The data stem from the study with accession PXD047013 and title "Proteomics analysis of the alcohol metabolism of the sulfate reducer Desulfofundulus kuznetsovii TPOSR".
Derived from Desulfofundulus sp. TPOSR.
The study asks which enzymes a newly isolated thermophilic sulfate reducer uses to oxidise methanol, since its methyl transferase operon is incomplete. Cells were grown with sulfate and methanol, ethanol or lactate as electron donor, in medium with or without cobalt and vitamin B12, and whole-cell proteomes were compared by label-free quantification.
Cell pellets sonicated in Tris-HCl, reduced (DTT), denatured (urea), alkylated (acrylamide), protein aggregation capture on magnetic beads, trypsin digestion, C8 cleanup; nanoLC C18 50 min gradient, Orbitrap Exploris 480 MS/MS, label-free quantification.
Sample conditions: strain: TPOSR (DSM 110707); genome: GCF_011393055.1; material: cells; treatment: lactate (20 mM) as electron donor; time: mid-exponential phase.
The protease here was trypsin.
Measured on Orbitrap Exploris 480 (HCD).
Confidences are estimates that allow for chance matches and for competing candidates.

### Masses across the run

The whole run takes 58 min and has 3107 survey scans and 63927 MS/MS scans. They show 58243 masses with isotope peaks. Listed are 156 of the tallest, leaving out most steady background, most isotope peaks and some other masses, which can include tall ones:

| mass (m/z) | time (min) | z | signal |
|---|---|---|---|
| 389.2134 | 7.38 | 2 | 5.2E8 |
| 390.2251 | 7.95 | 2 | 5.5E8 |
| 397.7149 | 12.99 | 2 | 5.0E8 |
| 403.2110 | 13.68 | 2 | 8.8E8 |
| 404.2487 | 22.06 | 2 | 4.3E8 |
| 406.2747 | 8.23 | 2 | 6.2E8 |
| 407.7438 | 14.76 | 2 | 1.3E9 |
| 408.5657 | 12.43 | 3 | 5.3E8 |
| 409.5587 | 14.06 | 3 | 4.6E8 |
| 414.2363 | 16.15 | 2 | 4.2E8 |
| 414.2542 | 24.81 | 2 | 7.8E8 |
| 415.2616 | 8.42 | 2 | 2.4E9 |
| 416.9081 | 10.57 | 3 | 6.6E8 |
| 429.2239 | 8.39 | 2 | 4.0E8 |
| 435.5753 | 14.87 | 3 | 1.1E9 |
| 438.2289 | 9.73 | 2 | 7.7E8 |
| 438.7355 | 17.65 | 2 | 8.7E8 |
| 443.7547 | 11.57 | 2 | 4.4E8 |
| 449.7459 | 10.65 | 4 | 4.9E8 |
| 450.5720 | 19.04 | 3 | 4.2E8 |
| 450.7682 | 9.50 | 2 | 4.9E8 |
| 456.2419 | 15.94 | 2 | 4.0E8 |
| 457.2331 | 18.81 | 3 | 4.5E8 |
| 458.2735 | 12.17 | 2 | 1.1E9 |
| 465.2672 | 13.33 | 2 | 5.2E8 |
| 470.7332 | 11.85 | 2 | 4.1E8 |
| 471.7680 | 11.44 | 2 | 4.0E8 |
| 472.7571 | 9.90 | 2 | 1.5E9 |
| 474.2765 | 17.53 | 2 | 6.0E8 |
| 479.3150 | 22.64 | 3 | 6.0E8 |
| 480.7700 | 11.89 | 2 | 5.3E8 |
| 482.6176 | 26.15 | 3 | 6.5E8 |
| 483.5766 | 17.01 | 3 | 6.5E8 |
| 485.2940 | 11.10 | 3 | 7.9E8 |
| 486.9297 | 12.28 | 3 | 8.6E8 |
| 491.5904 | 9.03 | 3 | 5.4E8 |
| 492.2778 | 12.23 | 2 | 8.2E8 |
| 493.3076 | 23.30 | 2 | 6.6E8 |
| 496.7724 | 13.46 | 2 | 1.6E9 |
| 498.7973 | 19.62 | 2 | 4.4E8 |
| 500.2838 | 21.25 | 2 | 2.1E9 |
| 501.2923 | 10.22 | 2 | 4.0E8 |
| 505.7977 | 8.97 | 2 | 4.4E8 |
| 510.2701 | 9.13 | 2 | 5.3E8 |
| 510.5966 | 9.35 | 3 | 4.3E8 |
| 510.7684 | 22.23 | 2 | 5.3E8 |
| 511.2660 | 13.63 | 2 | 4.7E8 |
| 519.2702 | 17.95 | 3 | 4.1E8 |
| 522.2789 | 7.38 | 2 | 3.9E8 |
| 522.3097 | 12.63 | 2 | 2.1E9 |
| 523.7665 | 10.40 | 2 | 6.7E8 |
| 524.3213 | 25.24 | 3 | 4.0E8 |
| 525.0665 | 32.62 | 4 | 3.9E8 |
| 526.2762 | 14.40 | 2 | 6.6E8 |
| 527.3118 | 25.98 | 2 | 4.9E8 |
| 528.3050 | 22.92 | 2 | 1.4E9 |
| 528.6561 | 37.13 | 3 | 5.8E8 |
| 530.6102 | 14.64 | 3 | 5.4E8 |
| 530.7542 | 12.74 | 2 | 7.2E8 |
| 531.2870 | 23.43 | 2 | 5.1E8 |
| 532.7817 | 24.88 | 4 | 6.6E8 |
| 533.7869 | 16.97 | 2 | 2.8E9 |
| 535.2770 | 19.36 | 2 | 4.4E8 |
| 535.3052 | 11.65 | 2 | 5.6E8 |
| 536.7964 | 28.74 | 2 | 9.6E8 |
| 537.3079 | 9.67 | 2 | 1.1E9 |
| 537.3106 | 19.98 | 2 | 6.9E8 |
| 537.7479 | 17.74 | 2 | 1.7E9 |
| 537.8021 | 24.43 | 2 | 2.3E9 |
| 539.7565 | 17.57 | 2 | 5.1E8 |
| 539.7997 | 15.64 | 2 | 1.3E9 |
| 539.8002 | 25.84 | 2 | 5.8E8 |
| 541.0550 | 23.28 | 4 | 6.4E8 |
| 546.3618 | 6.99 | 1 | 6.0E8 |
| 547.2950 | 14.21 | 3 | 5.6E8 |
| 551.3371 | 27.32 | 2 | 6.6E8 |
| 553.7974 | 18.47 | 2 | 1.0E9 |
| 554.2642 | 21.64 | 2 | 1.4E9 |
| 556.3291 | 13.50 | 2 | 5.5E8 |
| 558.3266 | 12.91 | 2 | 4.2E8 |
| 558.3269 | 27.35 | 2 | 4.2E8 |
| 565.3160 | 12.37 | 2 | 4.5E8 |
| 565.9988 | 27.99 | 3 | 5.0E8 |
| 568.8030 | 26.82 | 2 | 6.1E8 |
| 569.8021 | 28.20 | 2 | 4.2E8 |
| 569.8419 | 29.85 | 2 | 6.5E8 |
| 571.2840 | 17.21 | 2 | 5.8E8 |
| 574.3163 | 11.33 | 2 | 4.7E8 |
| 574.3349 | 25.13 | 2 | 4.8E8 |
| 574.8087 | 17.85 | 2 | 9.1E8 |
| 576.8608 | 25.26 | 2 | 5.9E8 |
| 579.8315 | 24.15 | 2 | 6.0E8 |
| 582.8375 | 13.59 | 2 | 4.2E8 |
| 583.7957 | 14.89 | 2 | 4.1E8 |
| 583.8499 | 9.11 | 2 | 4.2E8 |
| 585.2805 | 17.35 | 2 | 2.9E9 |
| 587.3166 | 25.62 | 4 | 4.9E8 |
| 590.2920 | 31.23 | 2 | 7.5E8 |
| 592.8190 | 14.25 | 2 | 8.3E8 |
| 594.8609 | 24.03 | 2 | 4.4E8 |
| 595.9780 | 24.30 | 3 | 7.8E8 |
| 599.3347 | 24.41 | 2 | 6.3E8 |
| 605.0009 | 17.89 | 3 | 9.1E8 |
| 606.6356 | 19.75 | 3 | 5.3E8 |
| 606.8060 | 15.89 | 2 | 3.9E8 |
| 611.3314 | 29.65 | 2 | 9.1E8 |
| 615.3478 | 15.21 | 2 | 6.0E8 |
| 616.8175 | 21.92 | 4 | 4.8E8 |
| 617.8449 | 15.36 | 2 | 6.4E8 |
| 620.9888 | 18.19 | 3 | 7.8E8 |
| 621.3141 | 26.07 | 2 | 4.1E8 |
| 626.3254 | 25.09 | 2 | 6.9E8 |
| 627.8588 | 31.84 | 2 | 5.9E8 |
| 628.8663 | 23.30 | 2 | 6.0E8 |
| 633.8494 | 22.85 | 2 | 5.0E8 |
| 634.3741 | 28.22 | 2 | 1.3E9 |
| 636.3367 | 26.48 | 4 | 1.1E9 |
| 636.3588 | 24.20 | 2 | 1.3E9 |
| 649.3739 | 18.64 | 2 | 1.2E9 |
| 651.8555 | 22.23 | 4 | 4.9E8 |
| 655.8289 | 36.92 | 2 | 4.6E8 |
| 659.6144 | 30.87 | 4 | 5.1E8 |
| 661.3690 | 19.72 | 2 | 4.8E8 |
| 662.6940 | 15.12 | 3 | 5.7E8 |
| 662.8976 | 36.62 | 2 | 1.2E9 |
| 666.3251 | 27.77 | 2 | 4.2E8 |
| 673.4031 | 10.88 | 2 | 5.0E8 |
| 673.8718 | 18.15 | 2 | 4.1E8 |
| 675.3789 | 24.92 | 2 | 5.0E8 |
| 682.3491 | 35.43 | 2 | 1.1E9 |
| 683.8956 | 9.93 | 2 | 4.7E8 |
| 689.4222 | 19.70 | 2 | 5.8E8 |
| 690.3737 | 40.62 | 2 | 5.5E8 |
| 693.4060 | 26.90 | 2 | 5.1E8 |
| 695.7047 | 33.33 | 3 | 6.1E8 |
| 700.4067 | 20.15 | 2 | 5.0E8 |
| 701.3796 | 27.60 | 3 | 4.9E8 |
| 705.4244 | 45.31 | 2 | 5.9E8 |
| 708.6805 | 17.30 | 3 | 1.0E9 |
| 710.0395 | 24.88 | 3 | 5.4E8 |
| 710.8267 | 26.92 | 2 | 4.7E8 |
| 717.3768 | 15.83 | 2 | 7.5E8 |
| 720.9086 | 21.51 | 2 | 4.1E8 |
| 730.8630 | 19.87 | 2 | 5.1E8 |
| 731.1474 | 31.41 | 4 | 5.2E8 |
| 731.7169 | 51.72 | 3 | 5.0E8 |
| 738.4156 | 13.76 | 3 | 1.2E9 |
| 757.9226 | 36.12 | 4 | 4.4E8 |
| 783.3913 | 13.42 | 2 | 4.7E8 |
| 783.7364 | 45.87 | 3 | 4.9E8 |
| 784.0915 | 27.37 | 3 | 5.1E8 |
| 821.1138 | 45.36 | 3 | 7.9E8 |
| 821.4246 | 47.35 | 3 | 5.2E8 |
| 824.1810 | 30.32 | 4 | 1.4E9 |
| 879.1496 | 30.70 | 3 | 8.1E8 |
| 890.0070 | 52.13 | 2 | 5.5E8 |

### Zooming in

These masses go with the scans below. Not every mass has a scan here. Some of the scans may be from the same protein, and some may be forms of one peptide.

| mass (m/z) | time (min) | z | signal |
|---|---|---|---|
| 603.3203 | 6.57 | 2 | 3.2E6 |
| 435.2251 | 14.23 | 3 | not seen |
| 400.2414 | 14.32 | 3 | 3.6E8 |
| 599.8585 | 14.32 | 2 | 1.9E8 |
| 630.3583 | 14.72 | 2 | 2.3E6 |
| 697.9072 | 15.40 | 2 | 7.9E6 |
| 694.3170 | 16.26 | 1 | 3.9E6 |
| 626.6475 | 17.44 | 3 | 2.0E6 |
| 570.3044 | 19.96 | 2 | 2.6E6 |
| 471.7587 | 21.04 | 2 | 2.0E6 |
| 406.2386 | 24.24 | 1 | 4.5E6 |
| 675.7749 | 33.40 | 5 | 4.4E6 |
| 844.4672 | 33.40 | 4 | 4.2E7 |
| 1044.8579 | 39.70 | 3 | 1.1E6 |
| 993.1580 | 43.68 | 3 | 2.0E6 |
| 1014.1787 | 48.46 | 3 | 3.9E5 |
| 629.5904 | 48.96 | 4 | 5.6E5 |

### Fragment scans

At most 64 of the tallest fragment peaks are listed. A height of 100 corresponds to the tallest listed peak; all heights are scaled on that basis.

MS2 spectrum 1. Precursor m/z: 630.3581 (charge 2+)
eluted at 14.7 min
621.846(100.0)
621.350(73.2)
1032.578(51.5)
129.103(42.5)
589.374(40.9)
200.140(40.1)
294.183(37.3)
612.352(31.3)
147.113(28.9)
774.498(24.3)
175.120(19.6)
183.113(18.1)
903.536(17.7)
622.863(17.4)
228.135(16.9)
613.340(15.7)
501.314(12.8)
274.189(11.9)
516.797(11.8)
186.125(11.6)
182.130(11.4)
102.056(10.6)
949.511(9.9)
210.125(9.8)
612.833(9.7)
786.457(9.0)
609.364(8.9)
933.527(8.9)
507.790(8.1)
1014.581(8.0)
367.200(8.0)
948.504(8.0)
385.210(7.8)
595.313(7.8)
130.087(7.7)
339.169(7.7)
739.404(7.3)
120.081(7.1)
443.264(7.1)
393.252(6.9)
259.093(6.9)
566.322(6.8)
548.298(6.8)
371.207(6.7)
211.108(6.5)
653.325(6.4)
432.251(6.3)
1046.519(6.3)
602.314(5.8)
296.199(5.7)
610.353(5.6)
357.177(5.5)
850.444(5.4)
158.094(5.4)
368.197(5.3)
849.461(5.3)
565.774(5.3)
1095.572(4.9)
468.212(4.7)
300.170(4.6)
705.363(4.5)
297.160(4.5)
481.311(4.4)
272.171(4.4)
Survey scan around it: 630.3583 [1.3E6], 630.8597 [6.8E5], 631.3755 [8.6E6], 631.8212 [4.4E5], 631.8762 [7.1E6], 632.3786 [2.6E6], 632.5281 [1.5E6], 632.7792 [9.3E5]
Identified fragments: 621.846 = p-NH3++, 621.350 = p-H2O++, 1032.578 = y9, 129.103 = y1-H2O, 589.374 = y5, 200.140 = a2, 294.183 = y2, 147.113 = y1, 774.498 = y7, 903.536 = y8, 228.135 = b2, 516.797 = y9++, 186.125 = internal GK, 102.056 = imm(E), 949.511 = b9-NH3, 210.125 = b2-H2O, 507.790 = y9-H2O++, 130.087 = y1-NH3, 339.169 = b3-H2O, 120.081 = imm(F), 443.264 = y8-H2O++, 393.252 = y3, 259.093 = internal EE, 566.322 = y10++, 548.298 = b10-H2O++, 211.108 = b2-NH3, 653.325 = b6-H2O, 296.199 = internal PVV, 357.177 = b3, 850.444 = b8-NH3, 468.212 = b4-H2O
Leading candidate: QVEEGKPVVFK (prob. 99%)
From: Trigger factor (tig, A0A1M6IYP4, Desulfofundulus thermosubterraneus)

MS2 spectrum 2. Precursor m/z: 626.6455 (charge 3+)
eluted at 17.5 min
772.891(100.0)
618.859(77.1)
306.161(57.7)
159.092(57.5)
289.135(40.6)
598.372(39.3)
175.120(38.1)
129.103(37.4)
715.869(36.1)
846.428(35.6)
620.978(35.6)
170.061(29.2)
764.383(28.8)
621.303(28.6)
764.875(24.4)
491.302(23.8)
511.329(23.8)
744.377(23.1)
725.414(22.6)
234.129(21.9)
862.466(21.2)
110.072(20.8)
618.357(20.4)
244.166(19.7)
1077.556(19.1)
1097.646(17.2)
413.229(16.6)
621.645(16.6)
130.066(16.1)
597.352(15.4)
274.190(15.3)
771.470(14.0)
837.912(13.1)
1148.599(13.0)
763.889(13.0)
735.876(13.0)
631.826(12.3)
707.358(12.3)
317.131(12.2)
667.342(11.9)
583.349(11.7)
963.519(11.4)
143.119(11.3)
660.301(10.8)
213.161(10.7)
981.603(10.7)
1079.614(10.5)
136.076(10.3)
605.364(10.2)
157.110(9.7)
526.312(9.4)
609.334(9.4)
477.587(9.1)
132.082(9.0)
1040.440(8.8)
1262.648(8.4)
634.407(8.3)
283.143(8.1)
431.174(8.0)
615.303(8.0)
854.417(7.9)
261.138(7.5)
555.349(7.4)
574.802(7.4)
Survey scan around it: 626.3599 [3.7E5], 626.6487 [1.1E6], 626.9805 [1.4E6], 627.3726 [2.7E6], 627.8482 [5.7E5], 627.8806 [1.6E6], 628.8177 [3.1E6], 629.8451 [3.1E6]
Identified fragments: 772.891 = y15++, 306.161 = a2, 159.092 = imm(W), 175.120 = y1, 715.869 = y13++, 846.428 = y16++, 620.978 = p-NH3+++, 764.383 = y15-NH3++, 744.377 = y14++, 725.414 = y6, 862.466 = y7, 110.072 = imm(H), 1077.556 = y9, 413.229 = y3, 597.352 = y5, 837.912 = y16-NH3++, 1148.599 = y10, 763.889 = y15-H2O++, 735.876 = y14-NH3++, 631.826 = y11++, 707.358 = y13-NH3++, 667.342 = y12++, 963.519 = y8, 157.110 = y1-H2O, 526.312 = y4, 1262.648 = y11, 283.143 = internal PAN, 574.802 = y10++
Leading candidate: WFGGPANANTHQALHTR (prob. 99%)
From: NAD(P)-dependent iron-only hydrogenase catalytic subunit (SAMN02745219_02958, A0A1M6KRP4, Desulfofundulus thermosubterraneus)

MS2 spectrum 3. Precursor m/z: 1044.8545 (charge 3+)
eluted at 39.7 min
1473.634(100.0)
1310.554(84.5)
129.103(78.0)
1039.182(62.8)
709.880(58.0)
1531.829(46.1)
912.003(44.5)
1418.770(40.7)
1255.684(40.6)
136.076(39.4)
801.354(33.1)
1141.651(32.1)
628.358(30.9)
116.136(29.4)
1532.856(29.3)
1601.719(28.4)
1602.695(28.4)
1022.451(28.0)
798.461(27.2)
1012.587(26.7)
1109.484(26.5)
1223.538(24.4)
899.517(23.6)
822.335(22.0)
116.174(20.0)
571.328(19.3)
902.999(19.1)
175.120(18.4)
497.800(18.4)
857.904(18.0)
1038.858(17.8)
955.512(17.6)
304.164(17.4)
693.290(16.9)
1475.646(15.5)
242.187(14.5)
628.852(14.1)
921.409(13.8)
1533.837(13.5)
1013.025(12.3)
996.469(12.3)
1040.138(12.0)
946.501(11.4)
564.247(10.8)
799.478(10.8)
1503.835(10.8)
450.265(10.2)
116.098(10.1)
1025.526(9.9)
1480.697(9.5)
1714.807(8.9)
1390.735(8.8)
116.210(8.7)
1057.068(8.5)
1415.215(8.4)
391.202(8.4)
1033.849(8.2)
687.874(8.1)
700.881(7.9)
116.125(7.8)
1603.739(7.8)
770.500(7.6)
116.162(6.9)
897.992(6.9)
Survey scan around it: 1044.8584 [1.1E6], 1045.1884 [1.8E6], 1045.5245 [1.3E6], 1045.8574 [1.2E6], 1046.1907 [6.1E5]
Identified fragments: 1473.634 = y12, 1310.554 = y11, 1039.182 = p-NH3+++, 709.880 = b12++, 1531.829 = b13, 912.003 = b15++, 1418.770 = b12, 1255.684 = b11, 136.076 = imm(Y), 801.354 = y13++, 1141.651 = b10, 628.358 = b5, 1601.719 = y13, 1022.451 = y8, 798.461 = b7, 1012.587 = b9, 1109.484 = y9, 1223.538 = y10, 899.517 = b8, 822.335 = y6, 571.328 = b10++, 902.999 = b15-H2O++, 175.120 = y1, 497.800 = b9-H2O++, 857.904 = y14++, 1038.858 = p-H2O+++, 955.512 = b16++, 304.164 = y2, 693.290 = y5, 242.187 = internal LK, 921.409 = y7, 996.469 = y16++, 946.501 = b16-H2O++, 564.247 = y4, 1503.835 = a13, 450.265 = b8++, 1714.807 = y14, 1415.215 = b24++, 391.202 = internal NYL, 700.881 = b12-H2O++
Leading candidate: RLMVQGLTLENYLKYSNSTVEEMEER (prob. 99%)
From: Trigger factor (tig, A0A1M6IYP4, Desulfofundulus thermosubterraneus)

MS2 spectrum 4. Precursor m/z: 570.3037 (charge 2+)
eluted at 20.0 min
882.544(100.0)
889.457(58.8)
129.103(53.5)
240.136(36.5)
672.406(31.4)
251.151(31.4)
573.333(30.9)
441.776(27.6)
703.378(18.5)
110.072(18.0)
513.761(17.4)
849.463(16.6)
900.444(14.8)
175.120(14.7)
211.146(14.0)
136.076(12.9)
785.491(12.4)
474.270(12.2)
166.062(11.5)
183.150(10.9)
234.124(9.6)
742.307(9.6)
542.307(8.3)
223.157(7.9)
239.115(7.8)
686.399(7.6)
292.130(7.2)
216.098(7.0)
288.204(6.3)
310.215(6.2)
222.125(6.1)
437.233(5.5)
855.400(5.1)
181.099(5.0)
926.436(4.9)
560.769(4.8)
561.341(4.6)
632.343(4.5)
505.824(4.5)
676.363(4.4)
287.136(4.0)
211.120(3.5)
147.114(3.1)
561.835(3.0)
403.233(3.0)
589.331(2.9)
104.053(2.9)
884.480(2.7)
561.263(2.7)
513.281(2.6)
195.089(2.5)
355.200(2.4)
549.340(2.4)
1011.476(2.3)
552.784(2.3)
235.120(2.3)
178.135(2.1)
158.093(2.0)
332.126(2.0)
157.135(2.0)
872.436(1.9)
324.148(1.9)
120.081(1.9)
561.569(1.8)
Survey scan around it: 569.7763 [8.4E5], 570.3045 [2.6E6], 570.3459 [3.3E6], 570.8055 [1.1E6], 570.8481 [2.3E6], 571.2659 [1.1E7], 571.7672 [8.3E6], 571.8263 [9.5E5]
Identified fragments: 889.457 = y7, 251.151 = b2, 703.378 = y6, 110.072 = imm(H), 513.761 = y8++, 175.120 = y1, 223.157 = a2, 288.204 = y2, 437.233 = b3, 632.343 = y5, 287.136 = internal ANT, 158.093 = y1-NH3, 872.436 = y7-NH3
Leading candidate: LHWANTELR (prob. 99%)
From: Guanylate kinase (gmk, A0A1M6BQT3, Desulfofundulus thermosubterraneus)
Likely also present: EKPLVVALDR (2+, m/z 570.35): 355.200 = b3, 403.233 = y3, 474.270 = y4, 672.406 = y6, 785.491 = y7, 882.544 = y8

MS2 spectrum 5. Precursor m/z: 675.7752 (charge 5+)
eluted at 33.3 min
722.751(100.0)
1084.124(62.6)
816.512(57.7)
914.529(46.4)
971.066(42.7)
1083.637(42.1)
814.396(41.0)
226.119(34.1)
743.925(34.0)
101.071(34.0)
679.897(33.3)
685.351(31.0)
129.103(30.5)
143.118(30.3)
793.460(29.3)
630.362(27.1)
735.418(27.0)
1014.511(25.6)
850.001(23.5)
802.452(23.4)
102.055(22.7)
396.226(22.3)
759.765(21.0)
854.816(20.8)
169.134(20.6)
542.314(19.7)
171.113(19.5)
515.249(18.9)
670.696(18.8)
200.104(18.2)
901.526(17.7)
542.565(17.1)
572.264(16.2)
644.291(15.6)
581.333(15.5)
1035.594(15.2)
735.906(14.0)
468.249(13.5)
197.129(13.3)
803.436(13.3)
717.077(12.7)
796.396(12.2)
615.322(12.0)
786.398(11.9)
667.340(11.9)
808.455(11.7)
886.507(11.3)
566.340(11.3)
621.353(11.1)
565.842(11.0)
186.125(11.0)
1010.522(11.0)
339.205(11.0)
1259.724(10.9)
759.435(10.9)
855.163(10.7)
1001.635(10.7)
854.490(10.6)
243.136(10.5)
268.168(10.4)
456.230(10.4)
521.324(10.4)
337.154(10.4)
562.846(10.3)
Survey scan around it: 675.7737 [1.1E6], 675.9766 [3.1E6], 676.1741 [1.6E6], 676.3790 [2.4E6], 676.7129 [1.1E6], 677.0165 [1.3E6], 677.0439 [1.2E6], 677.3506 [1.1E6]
Identified fragments: 722.751 = y19+++, 816.512 = y7, 914.529 = y16++, 971.066 = y17++, 1083.637 = y19++, 814.396 = b8, 226.119 = internal QP, 743.925 = y13++, 101.071 = imm(Q), 679.897 = y12++, 685.351 = b7, 143.118 = a2, 793.460 = y14++, 630.362 = y11++, 735.418 = y13-NH3++, 850.001 = y15++, 102.055 = imm(E), 396.226 = internal PVAQ, 169.134 = internal PV-CO, 171.113 = b2, 515.249 = b5, 200.104 = internal AQ, 572.264 = b6, 581.333 = internal PQLEL, 468.249 = internal PQLE, 197.129 = internal PV, 796.396 = b8-H2O, 786.398 = a8, 667.340 = b7-H2O, 566.340 = y10++ isotope, 621.353 = y11-H2O++, 565.842 = y10++, 186.125 = internal GK, 1010.522 = b10, 339.205 = internal PQL, 1259.724 = y11, 1001.635 = y9, 854.490 = y23+++, 243.136 = internal IE, 268.168 = internal PVA, 521.324 = y4
Leading candidate: AVQDTGIEPVAQPQLELVQVEEGKPVVFKAR (prob. 99%)
From: Trigger factor (tig, A0A1M6IYP4, Desulfofundulus thermosubterraneus)

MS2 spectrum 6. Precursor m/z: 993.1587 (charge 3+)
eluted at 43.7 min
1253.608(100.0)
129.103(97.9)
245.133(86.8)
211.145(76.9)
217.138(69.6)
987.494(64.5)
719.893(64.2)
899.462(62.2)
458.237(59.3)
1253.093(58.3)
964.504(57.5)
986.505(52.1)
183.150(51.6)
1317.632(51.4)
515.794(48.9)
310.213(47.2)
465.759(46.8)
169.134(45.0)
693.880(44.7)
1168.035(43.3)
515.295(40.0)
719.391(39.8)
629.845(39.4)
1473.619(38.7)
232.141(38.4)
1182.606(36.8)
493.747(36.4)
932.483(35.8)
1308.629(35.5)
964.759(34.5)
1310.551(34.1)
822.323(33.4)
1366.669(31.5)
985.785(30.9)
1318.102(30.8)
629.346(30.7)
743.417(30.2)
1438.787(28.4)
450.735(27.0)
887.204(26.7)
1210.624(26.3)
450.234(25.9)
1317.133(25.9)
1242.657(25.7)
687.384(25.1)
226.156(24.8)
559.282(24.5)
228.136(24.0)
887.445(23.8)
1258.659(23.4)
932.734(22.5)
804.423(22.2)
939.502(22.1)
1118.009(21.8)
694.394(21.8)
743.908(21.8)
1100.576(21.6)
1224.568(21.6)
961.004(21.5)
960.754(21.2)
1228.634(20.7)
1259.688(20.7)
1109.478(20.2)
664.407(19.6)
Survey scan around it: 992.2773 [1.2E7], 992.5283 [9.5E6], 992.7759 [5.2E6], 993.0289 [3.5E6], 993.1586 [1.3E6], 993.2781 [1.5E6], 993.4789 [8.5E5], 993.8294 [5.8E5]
Identified fragments: 245.133 = b2, 217.138 = a2, 1253.093 = y21++, 1317.632 = y22++ isotope, 1168.035 = y19++, 1473.619 = y12, 1308.629 = y22-NH3++, 1310.551 = y11, 822.323 = y6, 1366.669 = y23++, 743.417 = b7, 1317.133 = y22++, 743.908 = b13-NH3++, 1224.568 = y20++, 1109.478 = y9
Leading candidate: LMVQGLTLENYLKYSNSTVEEMEER at M+1 (prob. 90%)
From: Trigger factor (tig, A0A1M6IYP4, Desulfofundulus thermosubterraneus)

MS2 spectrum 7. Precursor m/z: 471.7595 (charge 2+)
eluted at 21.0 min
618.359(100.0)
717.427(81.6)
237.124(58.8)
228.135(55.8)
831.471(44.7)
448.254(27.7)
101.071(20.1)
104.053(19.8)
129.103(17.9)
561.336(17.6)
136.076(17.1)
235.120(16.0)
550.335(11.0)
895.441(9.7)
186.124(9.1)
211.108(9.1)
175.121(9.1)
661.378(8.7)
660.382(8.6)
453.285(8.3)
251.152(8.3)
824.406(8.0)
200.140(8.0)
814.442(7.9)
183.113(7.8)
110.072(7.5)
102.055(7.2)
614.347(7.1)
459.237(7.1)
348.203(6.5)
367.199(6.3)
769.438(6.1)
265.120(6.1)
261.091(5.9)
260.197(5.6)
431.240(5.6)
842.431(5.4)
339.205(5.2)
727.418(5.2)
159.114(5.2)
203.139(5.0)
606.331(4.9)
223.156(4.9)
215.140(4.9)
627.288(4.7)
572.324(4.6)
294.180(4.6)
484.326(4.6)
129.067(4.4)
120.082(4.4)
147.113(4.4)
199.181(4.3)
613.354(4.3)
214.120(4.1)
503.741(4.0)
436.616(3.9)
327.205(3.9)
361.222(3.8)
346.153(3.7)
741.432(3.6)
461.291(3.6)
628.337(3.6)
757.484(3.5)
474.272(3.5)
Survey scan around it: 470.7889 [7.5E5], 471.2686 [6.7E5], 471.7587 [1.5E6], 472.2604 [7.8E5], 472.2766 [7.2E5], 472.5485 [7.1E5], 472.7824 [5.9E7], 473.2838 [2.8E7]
Identified fragments: none
Leading candidate: none found

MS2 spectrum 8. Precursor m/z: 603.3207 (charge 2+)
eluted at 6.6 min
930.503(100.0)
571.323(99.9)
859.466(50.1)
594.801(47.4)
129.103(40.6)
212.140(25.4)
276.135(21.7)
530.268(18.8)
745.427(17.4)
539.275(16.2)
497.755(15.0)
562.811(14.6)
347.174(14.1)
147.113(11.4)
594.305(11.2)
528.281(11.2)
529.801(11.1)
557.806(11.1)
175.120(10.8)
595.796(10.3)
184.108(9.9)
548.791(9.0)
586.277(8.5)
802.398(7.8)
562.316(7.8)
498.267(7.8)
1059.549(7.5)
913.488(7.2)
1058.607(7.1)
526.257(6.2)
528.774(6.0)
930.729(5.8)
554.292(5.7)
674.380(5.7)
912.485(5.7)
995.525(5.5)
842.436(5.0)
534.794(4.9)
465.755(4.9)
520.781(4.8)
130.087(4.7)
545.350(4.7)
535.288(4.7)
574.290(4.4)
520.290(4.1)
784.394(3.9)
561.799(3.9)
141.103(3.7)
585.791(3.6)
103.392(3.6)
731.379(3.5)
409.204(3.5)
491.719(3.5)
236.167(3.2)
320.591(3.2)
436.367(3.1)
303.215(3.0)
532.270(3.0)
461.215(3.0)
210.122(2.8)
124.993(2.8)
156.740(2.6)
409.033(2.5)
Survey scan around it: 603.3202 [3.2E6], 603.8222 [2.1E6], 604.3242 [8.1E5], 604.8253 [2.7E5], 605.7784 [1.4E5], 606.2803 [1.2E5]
Identified fragments: 930.503 = y8, 571.323 = p-CH4SO++, 859.466 = y7, 594.801 = p-NH3++, 129.103 = y1-H2O, 212.140 = b2-CH4SO, 276.135 = b2, 530.268 = b9++, 745.427 = y6, 347.174 = b3, 147.113 = y1, 594.305 = p-H2O++, 528.281 = internal ERIE, 529.801 = y9++, 913.488 = y8-NH3, 1058.607 = y9, 674.380 = y5, 912.485 = b8-H2O, 995.525 = b9-CH4SO, 842.436 = y7-NH3, 465.755 = y8++, 130.087 = y1-NH3, 545.350 = y4, 409.204 = b7++, 461.215 = b4
Leading candidate: M[Oxidation]KANAERIEK (prob. 99%)
From: Trigger factor (tig, A0A1M6IYP4, Desulfofundulus thermosubterraneus)

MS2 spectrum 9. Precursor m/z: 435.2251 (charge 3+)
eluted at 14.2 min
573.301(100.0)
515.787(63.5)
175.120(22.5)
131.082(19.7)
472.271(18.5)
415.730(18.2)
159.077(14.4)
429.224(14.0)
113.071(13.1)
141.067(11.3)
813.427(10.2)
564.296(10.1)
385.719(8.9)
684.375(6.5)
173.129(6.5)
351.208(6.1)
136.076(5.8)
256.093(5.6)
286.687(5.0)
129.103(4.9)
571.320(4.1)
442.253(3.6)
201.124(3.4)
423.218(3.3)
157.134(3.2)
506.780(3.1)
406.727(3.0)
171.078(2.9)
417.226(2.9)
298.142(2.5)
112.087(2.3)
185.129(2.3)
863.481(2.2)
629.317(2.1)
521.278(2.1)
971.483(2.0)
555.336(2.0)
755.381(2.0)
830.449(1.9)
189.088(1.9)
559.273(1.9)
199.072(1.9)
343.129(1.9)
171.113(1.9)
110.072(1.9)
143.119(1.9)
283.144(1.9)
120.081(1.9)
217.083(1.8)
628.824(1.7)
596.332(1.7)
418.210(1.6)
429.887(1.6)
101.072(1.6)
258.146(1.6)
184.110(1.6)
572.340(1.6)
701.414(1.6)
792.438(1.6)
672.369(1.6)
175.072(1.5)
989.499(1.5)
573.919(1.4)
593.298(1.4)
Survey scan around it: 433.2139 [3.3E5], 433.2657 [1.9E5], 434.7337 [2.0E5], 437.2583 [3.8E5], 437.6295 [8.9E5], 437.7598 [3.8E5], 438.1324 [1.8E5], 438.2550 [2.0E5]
Identified fragments: 573.301 = y9++, 515.787 = y8++, 175.120 = y1, 131.082 = a2, 472.271 = y7++, 415.730 = y6++, 159.077 = b2, 429.224 = p-H2O+++, 141.067 = b2-H2O, 813.427 = y6-NH3, 564.296 = y9-H2O++, 684.375 = y5-NH3, 173.129 = internal SI-CO, 351.208 = y5++, 256.093 = b3-H2O, 286.687 = y4++, 442.253 = y3-NH3, 201.124 = internal SI, 506.780 = y8-H2O++, 406.727 = y6-H2O++, 112.087 = imm(R-NH3), 555.336 = y4-NH3, 830.449 = y6, 189.088 = internal TD-CO, 199.072 = internal TD-H2O, 343.129 = b4-H2O, 217.083 = internal TD, 101.072 = imm(Q), 701.414 = y5
Leading candidate: GTDSIEEIQRR (prob. 99%)
From: Guanylate kinase (gmk, A0A1M6BQT3, Desulfofundulus thermosubterraneus)

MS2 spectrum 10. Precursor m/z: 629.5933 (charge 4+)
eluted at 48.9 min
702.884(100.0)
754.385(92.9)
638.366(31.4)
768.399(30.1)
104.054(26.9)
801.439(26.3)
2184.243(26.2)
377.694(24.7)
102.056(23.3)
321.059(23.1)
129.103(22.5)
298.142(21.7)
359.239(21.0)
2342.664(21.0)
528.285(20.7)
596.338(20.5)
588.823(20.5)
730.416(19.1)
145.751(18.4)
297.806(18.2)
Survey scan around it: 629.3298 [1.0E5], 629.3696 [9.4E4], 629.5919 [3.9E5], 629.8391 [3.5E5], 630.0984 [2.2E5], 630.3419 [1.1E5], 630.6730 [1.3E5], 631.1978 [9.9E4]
Identified fragments: 702.884 = b13++, 754.385 = y6, 638.366 = b12++, 768.399 = b14++, 104.054 = imm(M), 377.694 = y6++, 102.056 = imm(E), 129.103 = y1-H2O, 298.142 = internal PEA, 528.285 = y4, 588.823 = b11++
Leading candidate: HIGKQALLDEAVEMLIPEAYFK (prob. 90%)
From: Trigger factor (tig, A0A1M6IYP4, Desulfofundulus thermosubterraneus)

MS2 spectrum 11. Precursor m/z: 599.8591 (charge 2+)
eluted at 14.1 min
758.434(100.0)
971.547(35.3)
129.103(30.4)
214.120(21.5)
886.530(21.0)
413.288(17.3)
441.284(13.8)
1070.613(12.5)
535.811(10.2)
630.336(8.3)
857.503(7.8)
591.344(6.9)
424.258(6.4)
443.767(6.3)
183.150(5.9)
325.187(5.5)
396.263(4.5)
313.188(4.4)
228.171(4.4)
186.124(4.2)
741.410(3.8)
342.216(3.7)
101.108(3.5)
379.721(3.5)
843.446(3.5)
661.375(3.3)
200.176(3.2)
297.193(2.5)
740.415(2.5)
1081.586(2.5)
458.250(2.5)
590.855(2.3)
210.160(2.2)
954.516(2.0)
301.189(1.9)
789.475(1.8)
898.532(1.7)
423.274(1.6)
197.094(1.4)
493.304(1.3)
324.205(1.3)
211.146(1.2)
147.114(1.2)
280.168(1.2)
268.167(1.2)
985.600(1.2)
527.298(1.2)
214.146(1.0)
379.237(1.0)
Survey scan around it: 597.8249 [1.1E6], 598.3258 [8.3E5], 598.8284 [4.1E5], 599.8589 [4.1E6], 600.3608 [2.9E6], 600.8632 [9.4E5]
Identified fragments: 758.434 = y7, 971.547 = y9, 129.103 = y1-H2O, 214.120 = internal VN, 413.288 = a4, 441.284 = b4, 1070.613 = y10, 535.811 = y10++, 857.503 = y8, 591.344 = p-NH3++, 424.258 = b4-NH3, 325.187 = b3-NH3, 313.188 = internal VNV, 228.171 = b2, 186.124 = y2-H2O, 741.410 = y7-NH3, 342.216 = b3, 101.108 = a1, 379.721 = y7++, 661.375 = y6, 200.176 = a2, 458.250 = internal PGFR, 590.855 = p-H2O++, 210.160 = b2-H2O, 954.516 = y9-NH3, 301.189 = y3, 898.532 = b8, 423.274 = b4-H2O, 324.205 = b3-H2O, 211.146 = b2-NH3, 147.114 = y1, 527.298 = y10-NH3++
Leading candidate: KVNVPGFRPGK (prob. 99%)
From: Trigger factor (tig, A0A1M6IYP4, Desulfofundulus thermosubterraneus)

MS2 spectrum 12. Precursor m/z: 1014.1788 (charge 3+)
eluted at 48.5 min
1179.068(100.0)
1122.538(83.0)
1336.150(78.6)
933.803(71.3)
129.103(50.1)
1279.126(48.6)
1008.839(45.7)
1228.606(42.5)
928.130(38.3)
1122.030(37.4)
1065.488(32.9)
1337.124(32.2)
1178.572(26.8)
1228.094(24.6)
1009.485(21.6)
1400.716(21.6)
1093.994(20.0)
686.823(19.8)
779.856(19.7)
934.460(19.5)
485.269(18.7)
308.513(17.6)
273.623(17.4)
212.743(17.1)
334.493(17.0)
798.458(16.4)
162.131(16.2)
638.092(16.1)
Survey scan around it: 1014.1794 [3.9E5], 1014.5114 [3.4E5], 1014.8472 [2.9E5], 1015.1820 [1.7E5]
Identified fragments: 1122.538 = y19++ isotope, 1228.606 = y21++ isotope, 1122.030 = y19++, 1065.488 = y18++, 1178.572 = y20++, 1228.094 = y21++, 686.823 = y11++, 779.856 = y13++, 485.269 = b4, 798.458 = b7
Leading candidate: IEKNTVLLEVEVDADQFSQAMDRAYR (prob. 90%)
From: Trigger factor (tig, A0A1M6IYP4, Desulfofundulus thermosubterraneus)

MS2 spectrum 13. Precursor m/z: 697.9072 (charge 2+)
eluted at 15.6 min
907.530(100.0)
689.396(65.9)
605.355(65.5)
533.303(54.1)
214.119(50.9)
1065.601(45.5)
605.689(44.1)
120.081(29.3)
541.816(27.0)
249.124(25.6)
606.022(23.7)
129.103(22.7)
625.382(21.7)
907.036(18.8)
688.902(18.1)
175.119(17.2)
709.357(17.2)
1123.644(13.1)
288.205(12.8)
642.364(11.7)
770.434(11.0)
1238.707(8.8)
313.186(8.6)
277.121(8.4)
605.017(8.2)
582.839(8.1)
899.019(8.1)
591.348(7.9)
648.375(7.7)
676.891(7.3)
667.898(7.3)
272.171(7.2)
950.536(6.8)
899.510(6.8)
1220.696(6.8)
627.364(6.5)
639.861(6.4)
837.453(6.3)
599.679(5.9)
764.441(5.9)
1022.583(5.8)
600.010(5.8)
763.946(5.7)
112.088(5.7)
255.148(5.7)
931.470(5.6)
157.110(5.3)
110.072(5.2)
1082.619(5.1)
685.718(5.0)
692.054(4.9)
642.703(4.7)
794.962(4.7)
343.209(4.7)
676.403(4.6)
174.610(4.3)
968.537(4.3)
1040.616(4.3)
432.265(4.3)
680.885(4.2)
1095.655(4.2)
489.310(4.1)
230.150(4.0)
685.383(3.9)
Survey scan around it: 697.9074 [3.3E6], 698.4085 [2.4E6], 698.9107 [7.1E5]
Identified fragments: 689.396 = p-NH3++, 533.303 = y10-NH3++, 214.119 = b2, 1065.601 = y10-NH3, 120.081 = imm(F), 541.816 = y10++, 625.382 = y6, 688.902 = p-H2O++, 175.119 = y1, 1123.644 = b11, 770.434 = b7, 313.186 = b3, 582.839 = y11-NH3++, 591.348 = y11++, 648.375 = y12++, 272.171 = y2, 1220.696 = b12, 639.861 = y12-NH3++, 112.088 = imm(R-NH3), 255.148 = y2-NH3, 157.110 = y1-H2O, 1082.619 = y10, 343.209 = y3, 968.537 = y9-NH3
Leading candidate: VNVPGFRPGKAPR (prob. 99%)
From: Trigger factor (tig, A0A1M6IYP4, Desulfofundulus thermosubterraneus)

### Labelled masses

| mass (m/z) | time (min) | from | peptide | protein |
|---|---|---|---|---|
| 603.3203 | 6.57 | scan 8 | M[Oxidation]KANAERIEK | tig |
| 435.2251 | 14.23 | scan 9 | GTDSIEEIQRR | gmk |
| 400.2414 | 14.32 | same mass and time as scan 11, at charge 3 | KVNVPGFRPGK | tig |
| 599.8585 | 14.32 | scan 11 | KVNVPGFRPGK | tig |
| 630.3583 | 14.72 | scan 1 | QVEEGKPVVFK | tig |
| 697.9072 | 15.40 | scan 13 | VNVPGFRPGKAPR | tig |
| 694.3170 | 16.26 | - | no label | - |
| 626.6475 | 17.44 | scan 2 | WFGGPANANTHQALHTR | NAD(P)-dependent iron-only hydrogenase catalytic subunit (A0A1M6KRP4) |
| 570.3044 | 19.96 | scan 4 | LHWANTELR | gmk |
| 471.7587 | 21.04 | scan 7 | no label | - |
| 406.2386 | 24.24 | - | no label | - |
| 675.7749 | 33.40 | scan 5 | AVQDTGIEPVAQPQLELVQVEEGKPVVFKAR | tig |
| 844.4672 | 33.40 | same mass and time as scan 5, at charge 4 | AVQDTGIEPVAQPQLELVQVEEGKPVVFKAR | tig |
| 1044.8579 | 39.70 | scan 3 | RLMVQGLTLENYLKYSNSTVEEMEER | tig |
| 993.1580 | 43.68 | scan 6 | LMVQGLTLENYLKYSNSTVEEMEER at M+1 | tig |
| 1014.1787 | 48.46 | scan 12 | IEKNTVLLEVEVDADQFSQAMDRAYR | tig |
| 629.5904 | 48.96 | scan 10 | HIGKQALLDEAVEMLIPEAYFK | tig |

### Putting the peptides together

- Scans 1, 3, 5, 6, 8, 10, 11, 12 and 13: 9 peptides of Trigger factor (tig, A0A1M6IYP4, Desulfofundulus thermosubterraneus). These scans cover residues 1-33, 38-51, 57-109 and 322-347 of its 438 residues.
- Scans 4 and 9: 2 peptides of Guanylate kinase (gmk, A0A1M6BQT3, Desulfofundulus thermosubterraneus). These scans cover residues 131-150 of its 202 residues.